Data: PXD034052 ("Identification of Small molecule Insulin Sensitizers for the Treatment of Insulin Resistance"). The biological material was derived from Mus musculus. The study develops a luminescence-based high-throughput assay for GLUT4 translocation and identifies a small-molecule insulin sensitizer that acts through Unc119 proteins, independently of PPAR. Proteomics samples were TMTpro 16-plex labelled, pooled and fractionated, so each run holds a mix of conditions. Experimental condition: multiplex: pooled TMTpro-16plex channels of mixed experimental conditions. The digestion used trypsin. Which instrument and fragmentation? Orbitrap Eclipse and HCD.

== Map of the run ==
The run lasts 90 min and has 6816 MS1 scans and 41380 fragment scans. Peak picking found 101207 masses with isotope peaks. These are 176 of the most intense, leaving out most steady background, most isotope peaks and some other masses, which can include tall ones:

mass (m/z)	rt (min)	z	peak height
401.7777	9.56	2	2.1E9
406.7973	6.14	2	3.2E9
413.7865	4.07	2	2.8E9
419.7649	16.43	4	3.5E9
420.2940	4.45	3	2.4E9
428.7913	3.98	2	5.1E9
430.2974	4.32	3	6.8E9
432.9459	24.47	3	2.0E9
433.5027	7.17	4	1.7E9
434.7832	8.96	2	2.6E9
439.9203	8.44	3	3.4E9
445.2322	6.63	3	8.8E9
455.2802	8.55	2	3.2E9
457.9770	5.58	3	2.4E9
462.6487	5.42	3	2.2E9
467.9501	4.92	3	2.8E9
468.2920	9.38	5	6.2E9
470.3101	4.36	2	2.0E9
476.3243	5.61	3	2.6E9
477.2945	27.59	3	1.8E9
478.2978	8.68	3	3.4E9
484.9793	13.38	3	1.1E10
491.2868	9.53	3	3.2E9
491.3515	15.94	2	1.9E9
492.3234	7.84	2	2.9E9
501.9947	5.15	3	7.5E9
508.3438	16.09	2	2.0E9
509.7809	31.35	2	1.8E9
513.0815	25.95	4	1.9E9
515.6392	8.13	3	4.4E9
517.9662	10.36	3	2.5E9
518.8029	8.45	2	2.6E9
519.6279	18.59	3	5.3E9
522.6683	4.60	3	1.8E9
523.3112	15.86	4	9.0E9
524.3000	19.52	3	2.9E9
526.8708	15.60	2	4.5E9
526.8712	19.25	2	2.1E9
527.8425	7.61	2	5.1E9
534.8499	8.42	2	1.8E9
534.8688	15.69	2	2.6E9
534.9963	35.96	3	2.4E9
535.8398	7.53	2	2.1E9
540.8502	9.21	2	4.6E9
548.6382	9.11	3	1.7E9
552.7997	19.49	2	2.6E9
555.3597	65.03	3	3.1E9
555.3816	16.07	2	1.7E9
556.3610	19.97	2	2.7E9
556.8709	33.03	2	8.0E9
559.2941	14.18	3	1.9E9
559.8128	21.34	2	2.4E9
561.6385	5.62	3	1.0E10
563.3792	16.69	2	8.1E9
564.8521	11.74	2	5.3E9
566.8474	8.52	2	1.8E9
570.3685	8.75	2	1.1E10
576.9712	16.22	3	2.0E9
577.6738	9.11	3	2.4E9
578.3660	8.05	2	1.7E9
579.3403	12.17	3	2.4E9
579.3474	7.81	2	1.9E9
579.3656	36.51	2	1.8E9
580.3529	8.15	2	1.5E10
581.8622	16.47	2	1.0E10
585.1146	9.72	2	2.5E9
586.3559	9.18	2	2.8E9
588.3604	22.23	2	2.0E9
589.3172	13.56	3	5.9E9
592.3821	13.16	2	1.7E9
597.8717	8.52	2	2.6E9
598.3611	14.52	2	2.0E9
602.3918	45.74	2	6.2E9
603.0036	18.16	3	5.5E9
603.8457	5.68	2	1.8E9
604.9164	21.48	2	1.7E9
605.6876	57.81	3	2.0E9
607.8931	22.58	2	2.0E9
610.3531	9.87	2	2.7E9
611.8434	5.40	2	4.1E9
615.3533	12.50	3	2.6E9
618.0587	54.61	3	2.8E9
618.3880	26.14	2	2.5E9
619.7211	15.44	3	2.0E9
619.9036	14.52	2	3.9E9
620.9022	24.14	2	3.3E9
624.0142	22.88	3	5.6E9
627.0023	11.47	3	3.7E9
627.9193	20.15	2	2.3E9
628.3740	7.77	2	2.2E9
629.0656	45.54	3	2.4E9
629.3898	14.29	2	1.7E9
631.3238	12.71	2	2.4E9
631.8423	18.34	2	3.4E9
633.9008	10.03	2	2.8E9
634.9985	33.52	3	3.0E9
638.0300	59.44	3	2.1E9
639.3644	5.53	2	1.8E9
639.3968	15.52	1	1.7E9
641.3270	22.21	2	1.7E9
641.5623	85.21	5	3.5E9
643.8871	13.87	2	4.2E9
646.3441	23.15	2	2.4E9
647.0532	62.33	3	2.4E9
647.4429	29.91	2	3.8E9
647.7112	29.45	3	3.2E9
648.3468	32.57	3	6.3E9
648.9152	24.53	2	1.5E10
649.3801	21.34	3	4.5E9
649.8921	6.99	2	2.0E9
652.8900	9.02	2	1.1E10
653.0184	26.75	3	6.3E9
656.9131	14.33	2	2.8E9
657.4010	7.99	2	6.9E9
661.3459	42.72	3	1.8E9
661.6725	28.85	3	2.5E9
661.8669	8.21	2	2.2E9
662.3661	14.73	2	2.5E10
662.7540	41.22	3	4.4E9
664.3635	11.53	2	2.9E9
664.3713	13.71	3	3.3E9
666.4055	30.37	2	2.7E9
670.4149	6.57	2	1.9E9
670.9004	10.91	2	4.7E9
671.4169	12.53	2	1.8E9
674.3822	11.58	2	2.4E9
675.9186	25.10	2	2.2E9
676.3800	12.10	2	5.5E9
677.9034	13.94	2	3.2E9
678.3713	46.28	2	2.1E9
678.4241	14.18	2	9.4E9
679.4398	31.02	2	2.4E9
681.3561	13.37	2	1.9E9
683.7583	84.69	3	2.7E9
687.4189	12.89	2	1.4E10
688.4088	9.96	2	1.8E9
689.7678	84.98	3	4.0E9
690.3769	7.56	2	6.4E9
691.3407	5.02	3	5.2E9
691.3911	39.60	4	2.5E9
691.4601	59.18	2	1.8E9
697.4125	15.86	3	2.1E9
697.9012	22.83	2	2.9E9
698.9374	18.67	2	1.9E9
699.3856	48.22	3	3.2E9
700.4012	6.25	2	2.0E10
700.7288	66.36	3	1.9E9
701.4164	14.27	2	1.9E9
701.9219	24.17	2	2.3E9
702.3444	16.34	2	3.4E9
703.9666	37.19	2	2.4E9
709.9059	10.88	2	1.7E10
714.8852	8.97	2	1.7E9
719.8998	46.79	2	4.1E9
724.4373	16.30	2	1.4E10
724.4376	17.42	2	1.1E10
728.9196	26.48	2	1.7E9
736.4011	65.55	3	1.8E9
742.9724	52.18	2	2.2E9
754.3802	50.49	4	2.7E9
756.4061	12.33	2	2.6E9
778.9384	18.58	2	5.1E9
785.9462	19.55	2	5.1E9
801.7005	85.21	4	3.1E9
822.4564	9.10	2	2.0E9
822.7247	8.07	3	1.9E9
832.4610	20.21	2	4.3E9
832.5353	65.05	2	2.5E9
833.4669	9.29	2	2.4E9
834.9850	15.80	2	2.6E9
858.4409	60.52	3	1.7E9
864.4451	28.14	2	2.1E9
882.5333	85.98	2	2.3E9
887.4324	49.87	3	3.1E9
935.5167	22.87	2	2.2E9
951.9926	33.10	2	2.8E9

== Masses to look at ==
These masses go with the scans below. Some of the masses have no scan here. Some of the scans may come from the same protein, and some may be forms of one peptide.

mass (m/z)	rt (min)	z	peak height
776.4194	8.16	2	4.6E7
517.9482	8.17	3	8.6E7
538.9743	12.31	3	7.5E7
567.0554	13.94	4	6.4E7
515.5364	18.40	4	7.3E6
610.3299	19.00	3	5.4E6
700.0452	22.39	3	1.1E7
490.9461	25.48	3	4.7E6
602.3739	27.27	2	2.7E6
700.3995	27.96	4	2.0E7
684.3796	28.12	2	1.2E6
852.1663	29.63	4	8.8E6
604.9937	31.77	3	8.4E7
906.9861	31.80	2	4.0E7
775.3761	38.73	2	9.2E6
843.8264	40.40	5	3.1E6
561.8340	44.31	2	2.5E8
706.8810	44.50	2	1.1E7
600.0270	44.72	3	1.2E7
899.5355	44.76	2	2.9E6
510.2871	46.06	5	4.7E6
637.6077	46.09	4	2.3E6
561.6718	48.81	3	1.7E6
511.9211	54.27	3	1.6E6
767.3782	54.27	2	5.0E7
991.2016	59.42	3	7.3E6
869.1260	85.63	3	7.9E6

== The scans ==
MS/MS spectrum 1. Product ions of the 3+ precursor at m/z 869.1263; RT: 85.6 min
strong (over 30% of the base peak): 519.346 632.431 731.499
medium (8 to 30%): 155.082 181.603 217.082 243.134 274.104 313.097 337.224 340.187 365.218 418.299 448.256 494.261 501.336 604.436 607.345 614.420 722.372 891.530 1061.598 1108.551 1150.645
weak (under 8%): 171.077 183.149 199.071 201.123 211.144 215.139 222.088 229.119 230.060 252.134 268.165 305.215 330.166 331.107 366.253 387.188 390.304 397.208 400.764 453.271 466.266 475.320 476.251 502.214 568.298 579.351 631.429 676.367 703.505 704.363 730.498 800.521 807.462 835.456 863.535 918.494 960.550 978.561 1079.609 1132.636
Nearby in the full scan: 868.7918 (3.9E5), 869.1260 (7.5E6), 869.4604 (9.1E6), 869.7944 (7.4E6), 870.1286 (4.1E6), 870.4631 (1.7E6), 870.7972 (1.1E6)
Interpretation: (tmtpro)-LTLVC(cam)STAPGPLELDLTGDLES, high
Source protein: Rho GDP-dissociation inhibitor 1 (Arhgdia, Q99PT1)
Peak annotations: b1 (418.30), b2 (519.35), b3 (632.43), b4 (731.50), b5 (891.53), b6 (978.56), b7 (1079.61), b8 (1150.65), y2-H2O (217.08), y3-H2O (330.17), y5-H2O (502.21), b2-H2O (501.34), b3-H2O (614.42), b6-H2O (960.55), b7-H2O (1061.60), b8-H2O (1132.64), a1 (390.30), a3 (604.44), a4 (703.51), a5 (863.54), internal PG (155.08), internal PL-CO (183.15), internal LD-CO (201.12), internal PL (211.14), internal TL (215.14), internal LD (229.12), internal LE (243.13), internal PGP (252.13), internal GPL (268.17), internal TGD (274.10), internal PLE (340.19), internal PGPL (365.22), internal DLTG (387.19), internal GPLE (397.21), internal PLEL (453.27), internal PGPLE (494.26), internal PLELD (568.30), internal PGPLEL (607.35), intact tag (305.22)

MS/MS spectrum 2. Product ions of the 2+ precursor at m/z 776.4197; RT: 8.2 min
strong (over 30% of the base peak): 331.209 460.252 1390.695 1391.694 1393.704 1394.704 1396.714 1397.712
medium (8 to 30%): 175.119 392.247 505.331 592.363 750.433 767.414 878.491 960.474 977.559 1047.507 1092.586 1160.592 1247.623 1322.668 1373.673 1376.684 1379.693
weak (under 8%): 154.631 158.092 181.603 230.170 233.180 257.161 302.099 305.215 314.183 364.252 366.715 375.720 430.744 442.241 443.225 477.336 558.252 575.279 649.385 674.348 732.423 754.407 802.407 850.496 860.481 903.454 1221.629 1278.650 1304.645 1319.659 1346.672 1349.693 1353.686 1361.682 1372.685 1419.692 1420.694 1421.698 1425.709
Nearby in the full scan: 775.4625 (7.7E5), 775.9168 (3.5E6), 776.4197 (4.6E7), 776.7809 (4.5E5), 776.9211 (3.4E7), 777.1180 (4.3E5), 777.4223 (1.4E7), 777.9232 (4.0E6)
Interpretation: (tmtpro)-SLSGTQVDEGVR, very high
Source protein: Dihydropyrimidinase-related protein 3 (Dpysl3, Q62188)
Peak annotations: y1 (175.12), y3 (331.21), y4 (460.25), y5 (575.28), y6 (674.35), y7 (802.41), y8 (903.45), y9 (960.47), y10 (1047.51), y11 (1160.59), b1 (392.25), b2 (505.33), b3 (592.36), b4 (649.39), b5 (750.43), b6 (878.49), b7 (977.56), b8 (1092.59), b9 (1221.63), b10 (1278.65), y1-NH3 (158.09), y2-NH3 (257.16), y3-NH3 (314.18), y4-H2O (442.24), y4-NH3 (443.23), y5-NH3 (558.25), b5-H2O (732.42), b6-H2O (860.48), a1 (364.25), a2 (477.34), a6 (850.50), precursor-H2O++ (767.41), internal DEG (302.10), intact tag (305.22)

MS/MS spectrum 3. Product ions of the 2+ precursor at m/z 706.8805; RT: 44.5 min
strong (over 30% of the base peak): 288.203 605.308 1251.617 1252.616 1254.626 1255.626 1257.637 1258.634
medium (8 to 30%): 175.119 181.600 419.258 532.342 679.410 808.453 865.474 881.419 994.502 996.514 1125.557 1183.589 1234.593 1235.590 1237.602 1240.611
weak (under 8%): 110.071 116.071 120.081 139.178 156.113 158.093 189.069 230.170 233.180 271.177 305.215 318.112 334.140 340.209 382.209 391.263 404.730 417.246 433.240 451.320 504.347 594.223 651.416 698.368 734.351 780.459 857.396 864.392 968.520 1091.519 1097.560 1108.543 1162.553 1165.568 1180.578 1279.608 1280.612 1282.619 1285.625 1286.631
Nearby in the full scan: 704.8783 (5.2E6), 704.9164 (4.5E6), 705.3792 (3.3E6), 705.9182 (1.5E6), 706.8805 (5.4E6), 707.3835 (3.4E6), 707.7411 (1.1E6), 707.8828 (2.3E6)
Interpretation: (tmtpro)-NIFEGMELR, very high
Source protein: Dihydropyrimidinase-related protein 3 (Dpysl3, Q62188)
Peak annotations: y1 (175.12), y2 (288.20), y3 (417.25), y5 (605.31), y6 (734.35), y7 (881.42), y8 (994.50), b1 (419.26), b2 (532.34), b3 (679.41), b4 (808.45), b5 (865.47), b6 (996.51), b7 (1125.56), y1-NH3 (158.09), y2-NH3 (271.18), y7-NH3 (864.39), a1 (391.26), a2 (504.35), a3 (651.42), a4 (780.46), a6 (968.52), a7 (1097.56), precursor-NH3++ (698.37), internal EGM (318.11), internal FEG (334.14), imm. F (120.08), intact tag (305.22)

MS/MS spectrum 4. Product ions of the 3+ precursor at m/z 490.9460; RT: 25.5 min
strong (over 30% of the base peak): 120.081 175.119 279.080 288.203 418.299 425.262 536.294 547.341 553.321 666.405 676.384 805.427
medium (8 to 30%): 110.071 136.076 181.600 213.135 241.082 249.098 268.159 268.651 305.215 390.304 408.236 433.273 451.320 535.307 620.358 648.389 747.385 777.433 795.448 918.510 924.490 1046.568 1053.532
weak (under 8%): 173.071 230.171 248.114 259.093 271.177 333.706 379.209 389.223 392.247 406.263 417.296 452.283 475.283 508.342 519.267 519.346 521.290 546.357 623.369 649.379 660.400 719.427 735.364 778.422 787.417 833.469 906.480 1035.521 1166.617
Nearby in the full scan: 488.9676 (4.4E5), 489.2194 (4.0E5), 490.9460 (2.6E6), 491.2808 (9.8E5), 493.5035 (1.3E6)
Interpretation: (tmtpro)-LEEELQHLR, very high
Source protein: TATA element modulatory factor (Tmf1, B9EKI3)
Peak annotations: y1 (175.12), y2 (288.20), y3 (425.26), y3++ (213.14), y4 (553.32), y5 (666.41), y5++ (333.71), y6 (795.45), y7 (924.49), y8 (1053.53), b1 (418.30), b2 (547.34), b3 (676.38), b4 (805.43), b5 (918.51), b6 (1046.57), y2-NH3 (271.18), y3-NH3 (408.24), y4-H2O (535.31), y4-NH3 (536.29), y4-NH3++ (268.65), y5-NH3 (649.38), y6-H2O (777.43), y6-NH3 (778.42), y6-H2O++ (389.22), y7-H2O (906.48), y8-H2O (1035.52), b4-H2O (787.42), a1 (390.30), a2 (519.35), a3 (648.39), internal EE-H2O (241.08), internal EE (259.09), internal LQH (379.21), imm. H (110.07), intact tag (305.22)

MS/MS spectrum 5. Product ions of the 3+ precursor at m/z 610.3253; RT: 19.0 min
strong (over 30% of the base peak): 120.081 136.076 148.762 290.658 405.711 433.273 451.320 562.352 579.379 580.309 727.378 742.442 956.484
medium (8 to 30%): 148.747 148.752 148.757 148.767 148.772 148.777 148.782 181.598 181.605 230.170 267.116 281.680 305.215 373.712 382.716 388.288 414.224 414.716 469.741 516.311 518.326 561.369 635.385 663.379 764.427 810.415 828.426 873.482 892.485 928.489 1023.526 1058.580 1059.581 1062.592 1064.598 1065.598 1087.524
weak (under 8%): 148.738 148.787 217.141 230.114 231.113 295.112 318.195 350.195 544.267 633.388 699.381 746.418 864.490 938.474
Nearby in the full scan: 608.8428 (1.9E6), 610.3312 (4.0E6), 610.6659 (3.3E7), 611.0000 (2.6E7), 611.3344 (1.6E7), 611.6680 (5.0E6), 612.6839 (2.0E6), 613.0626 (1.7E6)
Interpretation: (tmtpro)-QM(ox)FTQMYQK(tmtpro), very high
Source protein: Annexin A7 (Anxa7, Q07076)
Peak annotations: y1 (451.32), y2 (579.38), y3 (742.44), y4 (873.48), b1 (433.27), b2 (580.31), b3 (727.38), b4 (828.43), b5 (956.48), b6 (1087.52), y2-H2O (561.37), y2-NH3 (562.35), y2-NH3++ (281.68), b2-CH4SO (516.31), b3-CH4SO (663.38), b4-CH4SO (764.43), b4-H2O (810.42), b5-CH4SO (892.49), b5-H2O (938.47), b6-CH4SO (1023.53), a3 (699.38), a5 (928.49), internal TQ (230.11), internal M(ox)F-CO (267.12), internal M(ox)F (295.11), imm. F (120.08), imm. Y (136.08), intact tag (305.22)

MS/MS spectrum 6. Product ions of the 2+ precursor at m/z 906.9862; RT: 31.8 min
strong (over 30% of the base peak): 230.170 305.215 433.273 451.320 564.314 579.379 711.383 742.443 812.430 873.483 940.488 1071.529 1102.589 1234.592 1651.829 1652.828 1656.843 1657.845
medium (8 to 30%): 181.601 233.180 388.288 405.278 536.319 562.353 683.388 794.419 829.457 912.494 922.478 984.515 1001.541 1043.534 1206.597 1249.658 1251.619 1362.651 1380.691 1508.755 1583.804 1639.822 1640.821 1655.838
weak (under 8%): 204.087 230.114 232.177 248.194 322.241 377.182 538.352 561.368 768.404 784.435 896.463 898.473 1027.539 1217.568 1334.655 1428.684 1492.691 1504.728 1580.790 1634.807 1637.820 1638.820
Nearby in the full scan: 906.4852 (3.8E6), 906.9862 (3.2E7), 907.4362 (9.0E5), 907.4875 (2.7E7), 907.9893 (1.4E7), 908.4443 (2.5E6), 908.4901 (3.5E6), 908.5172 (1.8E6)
Against scan 5, this peptide measures about 16.00 Da lighter. Recurring here: scan 5's b1, y1, y2, y3 and y4. Moved by the same mass: scan 5's b2 to 564.31, b3 to 711.38, b4 to 812.43, b5 to 940.49, b6 to 1071.53.
Interpretation: (tmtpro)-QMFTQMYQK(tmtpro), very high
Source protein: Annexin A7 (Anxa7, Q07076)
Peak annotations: y1 (451.32), y2 (579.38), y3 (742.44), y4 (873.48), y5 (1001.54), y6 (1102.59), y7 (1249.66), y8 (1380.69), b1 (433.27), b2 (564.31), b3 (711.38), b4 (812.43), b5 (940.49), b6 (1071.53), b7 (1234.59), b8 (1362.65), y2-H2O (561.37), y2-NH3 (562.35), y5-NH3 (984.52), b4-H2O (794.42), b5-H2O (922.48), b7-NH3 (1217.57), a1 (405.28), a2 (536.32), a3 (683.39), a4 (784.44), a5 (912.49), a6 (1043.53), a7 (1206.60), a8 (1334.66), precursor-NH3++ (898.47), internal TQ (230.11), internal FTQ (377.18), intact tag (305.22)

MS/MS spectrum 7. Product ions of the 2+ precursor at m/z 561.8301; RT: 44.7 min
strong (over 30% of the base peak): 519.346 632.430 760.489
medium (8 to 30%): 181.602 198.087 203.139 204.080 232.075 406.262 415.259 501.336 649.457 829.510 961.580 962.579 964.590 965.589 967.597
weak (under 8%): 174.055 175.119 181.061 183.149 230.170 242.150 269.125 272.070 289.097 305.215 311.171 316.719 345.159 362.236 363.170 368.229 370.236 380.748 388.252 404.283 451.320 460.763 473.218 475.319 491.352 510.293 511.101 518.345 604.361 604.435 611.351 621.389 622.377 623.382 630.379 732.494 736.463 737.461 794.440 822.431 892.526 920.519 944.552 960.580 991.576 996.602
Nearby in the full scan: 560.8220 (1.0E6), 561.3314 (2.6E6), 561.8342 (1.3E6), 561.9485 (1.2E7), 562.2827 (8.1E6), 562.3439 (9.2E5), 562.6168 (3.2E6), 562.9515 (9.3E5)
Interpretation: (tmtpro)-TILQC(cam)AL, very high
Source protein: Annexin A7 (Anxa7, Q07076)
Peak annotations: y2 (203.14), y3 (363.17), b1 (406.26), b2 (519.35), b3 (632.43), b4 (760.49), b5 (920.52), y3-H2O (345.16), y4-H2O (473.22), b2-H2O (501.34), a2 (491.35), a3 (604.44), a4 (732.49), a5 (892.53), internal C(cam)A-CO (204.08), internal C(cam)A (232.08), internal LQ (242.15), internal QC(cam) (289.10), intact tag (305.22)

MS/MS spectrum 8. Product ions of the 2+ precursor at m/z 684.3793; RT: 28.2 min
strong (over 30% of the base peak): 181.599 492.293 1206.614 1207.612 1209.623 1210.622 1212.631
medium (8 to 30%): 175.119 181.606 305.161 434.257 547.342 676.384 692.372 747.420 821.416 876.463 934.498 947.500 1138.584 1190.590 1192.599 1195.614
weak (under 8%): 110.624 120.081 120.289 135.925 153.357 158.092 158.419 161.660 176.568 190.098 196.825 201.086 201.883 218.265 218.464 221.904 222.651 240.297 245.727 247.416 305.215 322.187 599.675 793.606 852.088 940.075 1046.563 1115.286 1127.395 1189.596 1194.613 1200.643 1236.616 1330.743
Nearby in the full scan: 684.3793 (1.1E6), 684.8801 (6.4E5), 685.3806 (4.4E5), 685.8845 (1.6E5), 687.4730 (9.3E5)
Interpretation: (tmtpro)-ELEAEAVFR, very high
Source protein: Dihydropyrimidinase-related protein 3 (Dpysl3, Q62188) (or a close relative)
Peak annotations: y1 (175.12), y2 (322.19), y4 (492.29), y6 (692.37), y7 (821.42), y8 (934.50), b1 (434.26), b2 (547.34), b3 (676.38), b4 (747.42), b5 (876.46), b6 (947.50), b7 (1046.56), y1-NH3 (158.09), y2-NH3 (305.16), imm. F (120.08), intact tag (305.22)

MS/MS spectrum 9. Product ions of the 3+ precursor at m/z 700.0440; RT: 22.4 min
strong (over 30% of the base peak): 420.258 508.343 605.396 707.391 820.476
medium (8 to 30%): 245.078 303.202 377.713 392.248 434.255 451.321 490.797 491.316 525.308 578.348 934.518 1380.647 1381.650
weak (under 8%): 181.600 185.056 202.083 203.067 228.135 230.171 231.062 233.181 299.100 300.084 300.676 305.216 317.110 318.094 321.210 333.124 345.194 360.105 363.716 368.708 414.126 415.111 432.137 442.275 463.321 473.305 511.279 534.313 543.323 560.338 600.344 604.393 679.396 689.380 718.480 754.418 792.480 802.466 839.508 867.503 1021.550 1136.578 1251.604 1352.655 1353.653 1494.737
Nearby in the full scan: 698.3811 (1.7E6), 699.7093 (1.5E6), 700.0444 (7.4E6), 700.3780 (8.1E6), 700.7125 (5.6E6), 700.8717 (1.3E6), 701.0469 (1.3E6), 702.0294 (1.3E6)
Interpretation: (tmtpro)-SVSEINSDDELPGK(tmtpro), very high
Source protein: TATA element modulatory factor (Tmf1, B9EKI3)
Peak annotations: y1 (451.32), y2 (508.34), y3 (605.40), y3++ (303.20), y4 (718.48), b1 (392.25), b2 (491.32), b3 (578.35), b4 (707.39), b5 (820.48), b6 (934.52), b7 (1021.55), b8 (1136.58), b9 (1251.60), b10 (1380.65), b2-H2O (473.31), b3-H2O (560.34), b4-H2O (689.38), b5-H2O (802.47), a2 (463.32), a4 (679.40), a5 (792.48), a10 (1352.66), internal SD-H2O (185.06), internal NS (202.08), internal SD (203.07), internal IN (228.14), internal DD (231.06), internal DE (245.08), internal NSD-H2O (299.10), internal SDD-H2O (300.08), internal NSD (317.11), internal SDD (318.09), internal DDE (360.11), internal NSDD (432.14), intact tag (305.22), a10 13C (1353.65), b10 13C (1381.65)

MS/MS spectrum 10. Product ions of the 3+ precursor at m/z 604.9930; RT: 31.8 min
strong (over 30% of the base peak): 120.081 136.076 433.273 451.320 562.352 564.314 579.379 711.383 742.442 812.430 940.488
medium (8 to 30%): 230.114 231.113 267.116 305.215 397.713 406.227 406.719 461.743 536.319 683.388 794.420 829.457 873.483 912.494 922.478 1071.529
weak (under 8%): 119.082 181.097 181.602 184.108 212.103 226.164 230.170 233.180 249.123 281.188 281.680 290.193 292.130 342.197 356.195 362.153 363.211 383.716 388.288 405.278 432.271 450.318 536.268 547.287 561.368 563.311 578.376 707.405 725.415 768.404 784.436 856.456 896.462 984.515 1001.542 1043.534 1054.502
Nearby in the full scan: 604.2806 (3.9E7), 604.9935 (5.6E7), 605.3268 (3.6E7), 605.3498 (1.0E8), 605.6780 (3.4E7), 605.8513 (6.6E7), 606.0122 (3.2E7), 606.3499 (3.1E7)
The same neutral mass as scan 6, in a different charge state and at about the same time. Recurring here: that scan's b4, b5, b6, y1, y2, y3, y4 and y5.
Interpretation: (tmtpro)-QMFTQMYQK(tmtpro), very high
Source protein: Annexin A7 (Anxa7, Q07076)
Peak annotations: y1 (451.32), y1++ (226.16), y2 (579.38), y2++ (290.19), y3 (742.44), y4 (873.48), y5 (1001.54), b1 (433.27), b2 (564.31), b3 (711.38), b4 (812.43), b5 (940.49), b6 (1071.53), y2-H2O (561.37), y2-NH3 (562.35), y2-NH3++ (281.68), y3-NH3 (725.42), y3-NH3++ (363.21), y4-NH3 (856.46), y5-NH3 (984.52), b2-NH3 (547.29), b4-H2O (794.42), b5-H2O (922.48), b6-NH3 (1054.50), a1 (405.28), a2 (536.32), a3 (683.39), a4 (784.44), a5 (912.49), a6 (1043.53), internal TQ-H2O (212.10), internal TQ (230.11), internal FT-H2O (231.11), internal FT (249.12), internal YQ (292.13), imm. F (120.08), imm. Y (136.08), intact tag (305.22)

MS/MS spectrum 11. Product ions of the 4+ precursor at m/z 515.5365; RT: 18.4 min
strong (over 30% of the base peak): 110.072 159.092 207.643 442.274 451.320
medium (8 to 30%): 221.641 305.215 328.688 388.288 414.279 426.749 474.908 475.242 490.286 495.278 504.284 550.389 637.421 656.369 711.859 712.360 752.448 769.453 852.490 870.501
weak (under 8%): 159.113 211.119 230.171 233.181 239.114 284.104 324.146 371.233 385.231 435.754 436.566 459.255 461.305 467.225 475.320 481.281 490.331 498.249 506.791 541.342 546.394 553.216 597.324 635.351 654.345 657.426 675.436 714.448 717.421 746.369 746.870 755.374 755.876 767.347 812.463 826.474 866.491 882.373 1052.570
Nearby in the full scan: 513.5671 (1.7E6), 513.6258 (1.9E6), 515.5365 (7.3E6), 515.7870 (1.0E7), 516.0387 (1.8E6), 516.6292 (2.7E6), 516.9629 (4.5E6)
Interpretation: (tmtpro)-HVDITHWNDSVK(tmtpro), very high
Source protein: Dihydropyrimidinase-related protein 3 (Dpysl3, Q62188)
Peak annotations: y1 (451.32), y2 (550.39), y3 (637.42), y4 (752.45), y5 (866.49), y6 (1052.57), b1 (442.27), b1++ (221.64), b2 (541.34), b3 (656.37), b3++ (328.69), b4 (769.45), b4++ (385.23), b5 (870.50), b5++ (435.75), b6++ (504.28), b7++ (597.32), b8++ (654.35), b8+++ (436.57), b9++ (711.86), b9+++ (474.91), b10++ (755.37), b5-H2O (852.49), b5-H2O++ (426.75), b6-H2O++ (495.28), b10-H2O++ (746.37), a1 (414.28), internal TH-CO (211.12), internal TH (239.11), internal HW (324.15), internal DITH (467.23), internal HWND (553.22), imm. H (110.07), imm. W (159.09), intact tag (305.22), b9+++ 13C (475.24), b9++ 13C (712.36), b10-H2O++ 13C (746.87), b10++ 13C (755.88)

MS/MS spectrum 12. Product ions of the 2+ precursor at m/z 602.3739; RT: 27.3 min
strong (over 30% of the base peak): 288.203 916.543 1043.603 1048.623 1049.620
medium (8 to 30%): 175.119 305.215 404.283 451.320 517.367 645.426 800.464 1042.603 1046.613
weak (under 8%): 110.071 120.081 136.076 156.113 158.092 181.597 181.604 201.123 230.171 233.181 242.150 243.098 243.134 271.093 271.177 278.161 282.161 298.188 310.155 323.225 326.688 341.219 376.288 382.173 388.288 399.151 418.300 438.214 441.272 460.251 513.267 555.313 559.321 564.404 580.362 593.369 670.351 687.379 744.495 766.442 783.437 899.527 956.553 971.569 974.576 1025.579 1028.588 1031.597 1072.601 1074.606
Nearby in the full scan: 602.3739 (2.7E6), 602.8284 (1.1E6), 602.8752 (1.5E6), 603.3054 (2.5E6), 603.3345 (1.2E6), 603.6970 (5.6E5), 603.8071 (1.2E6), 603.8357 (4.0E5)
Interpretation: (tmtpro)-VLQVGDLR, high
Source protein: TATA element modulatory factor (Tmf1, B9EKI3) (or a close relative)
Peak annotations: y1 (175.12), y2 (288.20), y4 (460.25), y5 (559.32), y6 (687.38), y7 (800.46), b1 (404.28), b2 (517.37), b3 (645.43), b4 (744.50), b6 (916.54), y1-NH3 (158.09), y2-NH3 (271.18), y6-NH3 (670.35), y7-NH3 (783.44), a1 (376.29), precursor-H2O++ (593.37), internal LQ (242.15), internal LQV (341.22), intact tag (305.22)

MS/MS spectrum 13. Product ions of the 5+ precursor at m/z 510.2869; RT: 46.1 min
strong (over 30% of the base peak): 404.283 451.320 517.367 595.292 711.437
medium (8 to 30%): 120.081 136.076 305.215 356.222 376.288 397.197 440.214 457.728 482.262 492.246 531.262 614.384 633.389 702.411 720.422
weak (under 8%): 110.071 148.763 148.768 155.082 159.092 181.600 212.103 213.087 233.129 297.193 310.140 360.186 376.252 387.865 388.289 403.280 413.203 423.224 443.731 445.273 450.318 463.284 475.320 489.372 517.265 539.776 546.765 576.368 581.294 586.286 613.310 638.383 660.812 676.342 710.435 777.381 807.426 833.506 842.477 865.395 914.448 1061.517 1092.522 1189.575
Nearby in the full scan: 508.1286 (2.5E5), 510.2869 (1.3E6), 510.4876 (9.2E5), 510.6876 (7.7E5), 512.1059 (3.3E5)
Interpretation: (tmtpro)-VIPGGIDVHTHFQMPYK(tmtpro), high
Source protein: Dihydropyrimidinase-related protein 3 (Dpysl3, Q62188)
Peak annotations: y1 (451.32), y2 (614.38), y3 (711.44), y3++ (356.22), y4 (842.48), b1 (404.28), b2 (517.37), a1 (376.29), a2 (489.37), internal PG (155.08), internal PGG (212.10), internal PGGID (440.21), imm. H (110.07), imm. F (120.08), imm. Y (136.08), intact tag (305.22)

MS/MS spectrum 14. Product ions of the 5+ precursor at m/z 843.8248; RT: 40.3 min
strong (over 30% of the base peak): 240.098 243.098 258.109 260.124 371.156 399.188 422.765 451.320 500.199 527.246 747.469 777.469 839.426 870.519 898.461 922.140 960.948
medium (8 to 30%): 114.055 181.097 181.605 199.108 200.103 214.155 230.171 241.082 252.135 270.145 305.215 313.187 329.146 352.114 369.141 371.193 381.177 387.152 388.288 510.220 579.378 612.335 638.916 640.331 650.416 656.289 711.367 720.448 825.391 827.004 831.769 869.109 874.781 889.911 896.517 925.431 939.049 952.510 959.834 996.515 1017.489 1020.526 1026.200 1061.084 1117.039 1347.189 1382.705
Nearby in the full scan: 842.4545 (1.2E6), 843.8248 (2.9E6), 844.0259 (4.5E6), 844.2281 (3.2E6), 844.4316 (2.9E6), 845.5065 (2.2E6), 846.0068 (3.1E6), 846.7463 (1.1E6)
Interpretation: (ac)-AEQEPTAEQLAQIAAENEEDEHSVNYK(tmtpro)PPAQK(tmtpro), very high
Source protein: Rho GDP-dissociation inhibitor 1 (Arhgdia, Q99PT1)
Peak annotations: y1 (451.32), y2 (579.38), y3 (650.42), y4 (747.47), y5++ (422.77), y6++ (638.92), y7++ (720.45), y8++ (777.47), y9++ (827.00), y10++ (870.52), y11++ (939.05), y13++ (1061.08), y16+++ (831.77), y17+++ (874.78), y18++ (1347.19), y18+++ (898.46), y19++ (1382.71), y19+++ (922.14), y20+++ (959.83), y22+++ (1026.20), b1 (114.06), b2 (243.10), b3 (371.16), b4 (500.20), internal PT-H2O (181.10), internal PT (199.11), internal AQ (200.10), internal EQ-H2O (240.10), internal PTA-H2O (252.14), internal EQ (258.11), internal PTA (270.15), internal QLA (313.19), internal AEQ (329.15), internal EQE-H2O (369.14), internal EQL (371.19), internal EQE (387.15), internal EPTA (399.19), internal PTAEQ (527.25), internal PTAEQL (640.33), intact tag (305.22)

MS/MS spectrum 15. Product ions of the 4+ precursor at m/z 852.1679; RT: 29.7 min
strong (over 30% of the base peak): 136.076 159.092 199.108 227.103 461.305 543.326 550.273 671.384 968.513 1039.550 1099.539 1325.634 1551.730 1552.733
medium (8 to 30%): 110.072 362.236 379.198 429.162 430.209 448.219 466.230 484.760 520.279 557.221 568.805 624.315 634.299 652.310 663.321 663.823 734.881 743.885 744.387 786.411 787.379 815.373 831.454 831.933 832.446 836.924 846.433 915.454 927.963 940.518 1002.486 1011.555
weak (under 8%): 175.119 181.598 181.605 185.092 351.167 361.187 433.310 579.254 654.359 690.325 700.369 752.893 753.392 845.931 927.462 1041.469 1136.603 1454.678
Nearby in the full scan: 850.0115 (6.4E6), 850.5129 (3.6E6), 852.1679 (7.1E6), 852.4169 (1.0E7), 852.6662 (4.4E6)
Interpretation: not identified
A peptide near this m/z would explain some peaks: (tmtpro)-GVPGSEHAPPPSSWYPEPEPSEDQPSALR/4 at m/z 851.92, with y1 (175.12), b2 (461.31), y5 (543.33), y6 (671.38), y7 (786.41), b6 (831.45), y8 (915.45), b7 (968.51), y9 (1002.49), b8 (1039.55), y10 (1099.54), b9 (1136.60), y12 (1325.63), y13 (1454.68), y14 (1551.73)

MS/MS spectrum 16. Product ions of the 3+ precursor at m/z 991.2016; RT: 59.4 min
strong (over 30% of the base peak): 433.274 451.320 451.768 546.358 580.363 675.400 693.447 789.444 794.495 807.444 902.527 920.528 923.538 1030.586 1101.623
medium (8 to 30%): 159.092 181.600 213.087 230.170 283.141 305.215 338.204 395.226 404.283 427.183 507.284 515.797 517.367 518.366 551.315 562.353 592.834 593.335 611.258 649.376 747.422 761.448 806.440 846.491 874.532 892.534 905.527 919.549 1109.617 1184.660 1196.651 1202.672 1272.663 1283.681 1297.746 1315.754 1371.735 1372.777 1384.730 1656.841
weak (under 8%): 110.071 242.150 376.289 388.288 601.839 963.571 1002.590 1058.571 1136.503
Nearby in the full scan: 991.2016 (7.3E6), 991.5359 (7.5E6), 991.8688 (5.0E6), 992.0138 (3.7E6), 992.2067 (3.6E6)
Interpretation: (tmtpro)-QIENLQATLGSQTSSWETLEK(tmtpro), very high
Source protein: TATA element modulatory factor (Tmf1, B9EKI3)
Peak annotations: y1 (451.32), y2 (580.36), y3 (693.45), y4 (794.50), y5 (923.54), y6 (1109.62), y7 (1196.65), y8 (1283.68), y9 (1384.73), y12 (1656.84), b1 (433.27), b2 (546.36), b3 (675.40), b4 (789.44), b5 (902.53), b6 (1030.59), b7 (1101.62), b8 (1202.67), b9 (1315.75), b10 (1372.78), y2-H2O (562.35), y5-H2O (905.53), b8-H2O (1184.66), b9-H2O (1297.75), a2 (518.37), a4 (761.45), a5 (874.53), a6 (1002.59), internal LQ (242.15), imm. W (159.09), intact tag (305.22)

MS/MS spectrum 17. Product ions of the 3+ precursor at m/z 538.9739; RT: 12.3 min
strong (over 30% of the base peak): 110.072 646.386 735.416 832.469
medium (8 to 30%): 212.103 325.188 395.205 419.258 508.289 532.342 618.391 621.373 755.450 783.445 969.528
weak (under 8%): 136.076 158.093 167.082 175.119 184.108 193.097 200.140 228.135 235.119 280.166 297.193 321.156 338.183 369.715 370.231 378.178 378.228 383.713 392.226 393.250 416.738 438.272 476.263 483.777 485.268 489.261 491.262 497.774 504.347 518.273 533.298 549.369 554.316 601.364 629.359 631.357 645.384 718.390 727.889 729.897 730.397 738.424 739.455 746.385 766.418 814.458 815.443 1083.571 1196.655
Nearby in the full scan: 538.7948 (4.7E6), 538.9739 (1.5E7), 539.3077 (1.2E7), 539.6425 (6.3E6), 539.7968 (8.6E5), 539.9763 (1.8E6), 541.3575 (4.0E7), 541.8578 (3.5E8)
Interpretation: (tmtpro)-NLNHPNIIGYR, very high
Source protein: Lymphokine-activated killer T-cell-originated protein kinase (Pbk, Q9JJ78)
Peak annotations: y1 (175.12), y2 (338.18), y3 (395.21), y4 (508.29), y5 (621.37), y6 (735.42), y7 (832.47), y7++ (416.74), y8 (969.53), y8++ (485.27), y9 (1083.57), y10 (1196.66), b1 (419.26), b2 (532.34), b3 (646.39), b4 (783.45), b4++ (392.23), b6++ (497.77), b7++ (554.32), y1-NH3 (158.09), y2-NH3 (321.16), y3-NH3 (378.18), y4-NH3 (491.26), y6-NH3 (718.39), y7-NH3 (815.44), b3-NH3 (629.36), b4-NH3 (766.42), b4-NH3++ (383.71), b6-NH3++ (489.26), a2 (504.35), a3 (618.39), a4 (755.45), precursor-NH3+++ (533.30), internal PN-CO (184.11), internal LN-CO (200.14), internal PN (212.10), internal LN (228.14), internal HP (235.12), internal PNI (325.19), internal PNII (438.27), imm. H (110.07), imm. Y (136.08)

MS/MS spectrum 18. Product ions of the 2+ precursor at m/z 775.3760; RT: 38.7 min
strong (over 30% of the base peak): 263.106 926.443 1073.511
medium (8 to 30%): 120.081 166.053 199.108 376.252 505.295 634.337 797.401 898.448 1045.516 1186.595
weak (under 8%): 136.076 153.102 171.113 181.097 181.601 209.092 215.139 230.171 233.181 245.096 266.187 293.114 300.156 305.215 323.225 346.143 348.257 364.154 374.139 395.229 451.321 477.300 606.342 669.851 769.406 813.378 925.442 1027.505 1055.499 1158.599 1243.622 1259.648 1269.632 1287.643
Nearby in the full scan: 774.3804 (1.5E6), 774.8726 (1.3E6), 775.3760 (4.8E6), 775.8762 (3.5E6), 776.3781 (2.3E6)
Interpretation: (tmtpro)-AEEYEFLTPM(ox), very high
Source protein: Rho GDP-dissociation inhibitor 1 (Arhgdia, Q99PT1)
Peak annotations: y1 (166.05), y2 (263.11), y3 (364.15), b1 (376.25), b2 (505.30), b3 (634.34), b4 (797.40), b5 (926.44), b6 (1073.51), b7 (1186.60), b8 (1287.64), y2-CH4SO (199.11), y2-H2O (245.10), y3-CH4SO (300.16), y3-H2O (346.14), b6-H2O (1055.50), b8-H2O (1269.63), a1 (348.26), a2 (477.30), a3 (606.34), a4 (769.41), a5 (898.45), a6 (1045.52), a7 (1158.60), a8 (1259.65), internal LT (215.14), internal EY (293.11), imm. F (120.08), imm. Y (136.08), intact tag (305.22)

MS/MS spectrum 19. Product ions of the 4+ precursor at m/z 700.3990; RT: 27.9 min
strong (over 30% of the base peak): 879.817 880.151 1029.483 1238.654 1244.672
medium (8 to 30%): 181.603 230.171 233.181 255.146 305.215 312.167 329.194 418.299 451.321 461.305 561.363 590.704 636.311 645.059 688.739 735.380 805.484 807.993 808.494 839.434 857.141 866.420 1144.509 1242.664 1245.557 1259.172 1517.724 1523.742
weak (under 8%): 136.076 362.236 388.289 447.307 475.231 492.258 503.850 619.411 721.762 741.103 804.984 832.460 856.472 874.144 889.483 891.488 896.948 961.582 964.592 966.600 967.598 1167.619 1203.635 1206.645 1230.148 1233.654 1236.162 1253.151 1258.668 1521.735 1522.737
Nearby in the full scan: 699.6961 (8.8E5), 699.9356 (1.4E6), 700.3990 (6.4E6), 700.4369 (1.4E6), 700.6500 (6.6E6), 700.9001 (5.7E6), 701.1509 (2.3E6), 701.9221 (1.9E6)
Interpretation: (tmtpro)-GVK(tmtpro)IDK(tmtpro)TDYMVGSYGPR, very high
Source protein: Rho GDP-dissociation inhibitor 1 (Arhgdia, Q99PT1)
Peak annotations: y3 (329.19), y4 (492.26), y6 (636.31), y7 (735.38), y8 (866.42), y9 (1029.48), y10 (1144.51), y11 (1245.56), y12++ (839.43), y13++ (896.95), b1 (362.24), b2 (461.31), b3++ (447.31), b4++ (503.85), b5++ (561.36), b8+++ (590.70), b9+++ (645.06), b10+++ (688.74), b11+++ (721.76), y2-NH3 (255.15), y3-NH3 (312.17), y4-NH3 (475.23), imm. Y (136.08), intact tag (305.22)

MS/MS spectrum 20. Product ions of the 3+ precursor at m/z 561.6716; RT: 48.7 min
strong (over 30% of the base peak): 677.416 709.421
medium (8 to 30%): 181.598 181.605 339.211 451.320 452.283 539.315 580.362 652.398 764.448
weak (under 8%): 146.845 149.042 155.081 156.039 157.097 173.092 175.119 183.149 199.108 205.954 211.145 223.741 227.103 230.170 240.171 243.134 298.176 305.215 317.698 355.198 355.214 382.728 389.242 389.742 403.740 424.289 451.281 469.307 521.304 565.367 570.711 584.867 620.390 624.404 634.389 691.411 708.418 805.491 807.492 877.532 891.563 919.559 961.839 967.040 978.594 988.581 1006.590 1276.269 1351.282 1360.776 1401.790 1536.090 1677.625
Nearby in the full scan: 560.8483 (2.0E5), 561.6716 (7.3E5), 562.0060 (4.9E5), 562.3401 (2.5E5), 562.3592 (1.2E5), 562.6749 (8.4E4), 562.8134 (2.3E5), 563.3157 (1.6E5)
Interpretation: (tmtpro)-FSLGPLSPEK(tmtpro), very high
Source protein: Proline/serine-rich coiled-coil protein 1 (Psrc1, Q9D0P7)
Peak annotations: y1 (451.32), y2 (580.36), y3 (677.42), y3++ (339.21), y4 (764.45), y4++ (382.73), y5 (877.53), b1 (452.28), b2 (539.32), b3 (652.40), b4 (709.42), b6 (919.56), b7 (1006.59), b2-H2O (521.30), b3-H2O (634.39), b4-H2O (691.41), b7-H2O (988.58), a1 (424.29), a3 (624.40), a6 (891.56), a7 (978.59), internal GP (155.08), internal PL-CO (183.15), internal PE-CO (199.11), internal PL (211.15), internal PE (227.10), internal PLS (298.18), internal SLGP (355.20), intact tag (305.22)

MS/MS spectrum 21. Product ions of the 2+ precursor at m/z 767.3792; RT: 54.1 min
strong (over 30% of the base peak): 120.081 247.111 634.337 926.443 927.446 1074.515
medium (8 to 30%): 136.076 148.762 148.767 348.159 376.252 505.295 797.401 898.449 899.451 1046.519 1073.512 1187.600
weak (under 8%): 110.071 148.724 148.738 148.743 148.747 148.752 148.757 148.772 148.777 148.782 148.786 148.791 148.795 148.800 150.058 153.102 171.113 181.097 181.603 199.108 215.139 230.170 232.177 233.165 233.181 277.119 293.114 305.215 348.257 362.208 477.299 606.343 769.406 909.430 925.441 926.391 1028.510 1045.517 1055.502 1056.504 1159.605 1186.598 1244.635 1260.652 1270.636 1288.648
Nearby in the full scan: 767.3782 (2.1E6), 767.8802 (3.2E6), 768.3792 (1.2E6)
Against scan 18, the neutral mass is about 15.99 Da lighter. Recurring here: scan 18's b1, b2, b3, b4, b5, b6 and b7. Moved by the same mass: that scan's y1 to 150.06, y2 to 247.11, y3 to 348.16.
Interpretation: (tmtpro)-AEEYEFLTPM, very high
Source protein: Rho GDP-dissociation inhibitor 1 (Arhgdia, Q99PT1)
Peak annotations: y1 (150.06), y2 (247.11), y3 (348.16), b1 (376.25), b2 (505.30), b3 (634.34), b4 (797.40), b5 (926.44), b6 (1073.51), b7 (1186.60), b6-H2O (1055.50), a1 (348.26), a2 (477.30), a3 (606.34), a4 (769.41), a5 (898.45), a6 (1045.52), internal TP-CO (171.11), internal TP-H2O (181.10), internal TP (199.11), internal LT (215.14), internal EF (277.12), internal EY (293.11), internal FLT (362.21), imm. F (120.08), imm. Y (136.08), intact tag (305.22), a5 13C (899.45), b5 13C (927.45)

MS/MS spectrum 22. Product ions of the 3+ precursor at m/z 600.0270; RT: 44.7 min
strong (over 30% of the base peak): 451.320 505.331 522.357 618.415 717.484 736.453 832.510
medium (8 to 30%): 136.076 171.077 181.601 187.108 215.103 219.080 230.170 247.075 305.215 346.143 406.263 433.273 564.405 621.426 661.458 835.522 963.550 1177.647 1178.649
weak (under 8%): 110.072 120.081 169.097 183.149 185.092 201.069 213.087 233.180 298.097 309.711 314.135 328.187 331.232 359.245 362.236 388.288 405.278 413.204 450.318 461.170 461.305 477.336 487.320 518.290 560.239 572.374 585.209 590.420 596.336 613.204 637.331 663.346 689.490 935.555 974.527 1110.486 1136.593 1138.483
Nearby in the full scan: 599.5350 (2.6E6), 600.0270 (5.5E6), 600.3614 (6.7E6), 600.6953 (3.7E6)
Interpretation: (tmtpro)-TVIVN(deam)MVDVAK(tmtpro), very high
Source protein: Eukaryotic translation initiation factor 5 (Eif5, P59325)
Peak annotations: y1 (451.32), y2 (522.36), y3 (621.43), y4 (736.45), y5 (835.52), b1 (406.26), b2 (505.33), b3 (618.42), b4 (717.48), b5 (832.51), b6 (963.55), b8 (1177.65), b2-H2O (487.32), a2 (477.34), a3 (590.42), a4 (689.49), a6 (935.56), internal VN(deam)-CO (187.11), internal VN(deam) (215.10), internal N(deam)M-CO (219.08), internal N(deam)M (247.08), internal IVN(deam) (328.19), internal VN(deam)M (346.14), internal N(deam)MVD (461.17), intact tag (305.22), b8 13C (1178.65)

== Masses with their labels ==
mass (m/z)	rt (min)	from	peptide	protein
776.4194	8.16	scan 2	(tmtpro)-SLSGTQVDEGVR	Dpysl3
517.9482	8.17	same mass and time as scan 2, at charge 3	(tmtpro)-SLSGTQVDEGVR	Dpysl3
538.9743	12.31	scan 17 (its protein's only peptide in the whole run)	(tmtpro)-NLNHPNIIGYR	Pbk (rests on one peptide)
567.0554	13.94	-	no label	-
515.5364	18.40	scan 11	(tmtpro)-HVDITHWNDSVK(tmtpro)	Dpysl3
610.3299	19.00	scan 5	(tmtpro)-QM(ox)FTQMYQK(tmtpro)	Anxa7
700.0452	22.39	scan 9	(tmtpro)-SVSEINSDDELPGK(tmtpro)	Tmf1
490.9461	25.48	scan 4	(tmtpro)-LEEELQHLR	Tmf1
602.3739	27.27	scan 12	(tmtpro)-VLQVGDLR	Tmf1 (or a close relative)
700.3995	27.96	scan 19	(tmtpro)-GVK(tmtpro)IDK(tmtpro)TDYMVGSYGPR	Arhgdia
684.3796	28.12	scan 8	(tmtpro)-ELEAEAVFR	Dpysl3 (or a close relative)
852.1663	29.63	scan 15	no label	-
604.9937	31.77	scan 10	(tmtpro)-QMFTQMYQK(tmtpro)	Anxa7
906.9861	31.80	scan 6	(tmtpro)-QMFTQMYQK(tmtpro)	Anxa7
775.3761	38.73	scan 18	(tmtpro)-AEEYEFLTPM(ox)	Arhgdia
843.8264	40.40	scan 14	(ac)-AEQEPTAEQLAQIAAENEEDEHSVNYK(tmtpro)PPAQK(tmtpro)	Arhgdia
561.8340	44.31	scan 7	(tmtpro)-TILQC(cam)AL	Anxa7
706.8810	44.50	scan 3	(tmtpro)-NIFEGMELR	Dpysl3
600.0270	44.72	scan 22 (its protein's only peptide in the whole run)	(tmtpro)-TVIVN(deam)MVDVAK(tmtpro)	Eif5 (rests on one peptide)
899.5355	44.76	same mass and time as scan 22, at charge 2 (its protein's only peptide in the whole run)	(tmtpro)-TVIVN(deam)MVDVAK(tmtpro)	Eif5 (rests on one peptide)
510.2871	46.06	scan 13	(tmtpro)-VIPGGIDVHTHFQMPYK(tmtpro)	Dpysl3
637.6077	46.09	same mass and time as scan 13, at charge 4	(tmtpro)-VIPGGIDVHTHFQMPYK(tmtpro)	Dpysl3
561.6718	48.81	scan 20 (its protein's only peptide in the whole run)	(tmtpro)-FSLGPLSPEK(tmtpro)	Psrc1 (rests on one peptide)
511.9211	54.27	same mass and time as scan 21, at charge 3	(tmtpro)-AEEYEFLTPM	Arhgdia
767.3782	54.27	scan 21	(tmtpro)-AEEYEFLTPM	Arhgdia
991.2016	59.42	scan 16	(tmtpro)-QIENLQATLGSQTSSWETLEK(tmtpro)	Tmf1
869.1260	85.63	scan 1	(tmtpro)-LTLVC(cam)STAPGPLELDLTGDLES	Arhgdia

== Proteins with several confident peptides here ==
- Scans 1, 14, 18, 19 and 21: 4 peptides of Rho GDP-dissociation inhibitor 1 (Arhgdia, Q99PT1). These scans cover residues 2-33, 75-96 and 136-162 of its 204 residues.
- Scans 2, 3, 8, 11 and 13: 5 peptides of Dihydropyrimidinase-related protein 3 (Dpysl3, Q62188). These scans cover residues 65-81, 138-149, 230-238, 432-440 and 539-550 of its 570 residues. 1 of the peptides could also come from a close relative.
- Scans 4, 9, 12 and 16: 4 peptides of TATA element modulatory factor (Tmf1, B9EKI3). These scans cover residues 334-347, 598-606, 713-720 and 772-792 of its 1091 residues. 1 of the peptides could also come from a close relative.
- Scans 5, 6, 7 and 10: 2 peptides of Annexin A7 (Anxa7, Q07076). These scans cover residues 384-390 and 431-439 of its 463 residues.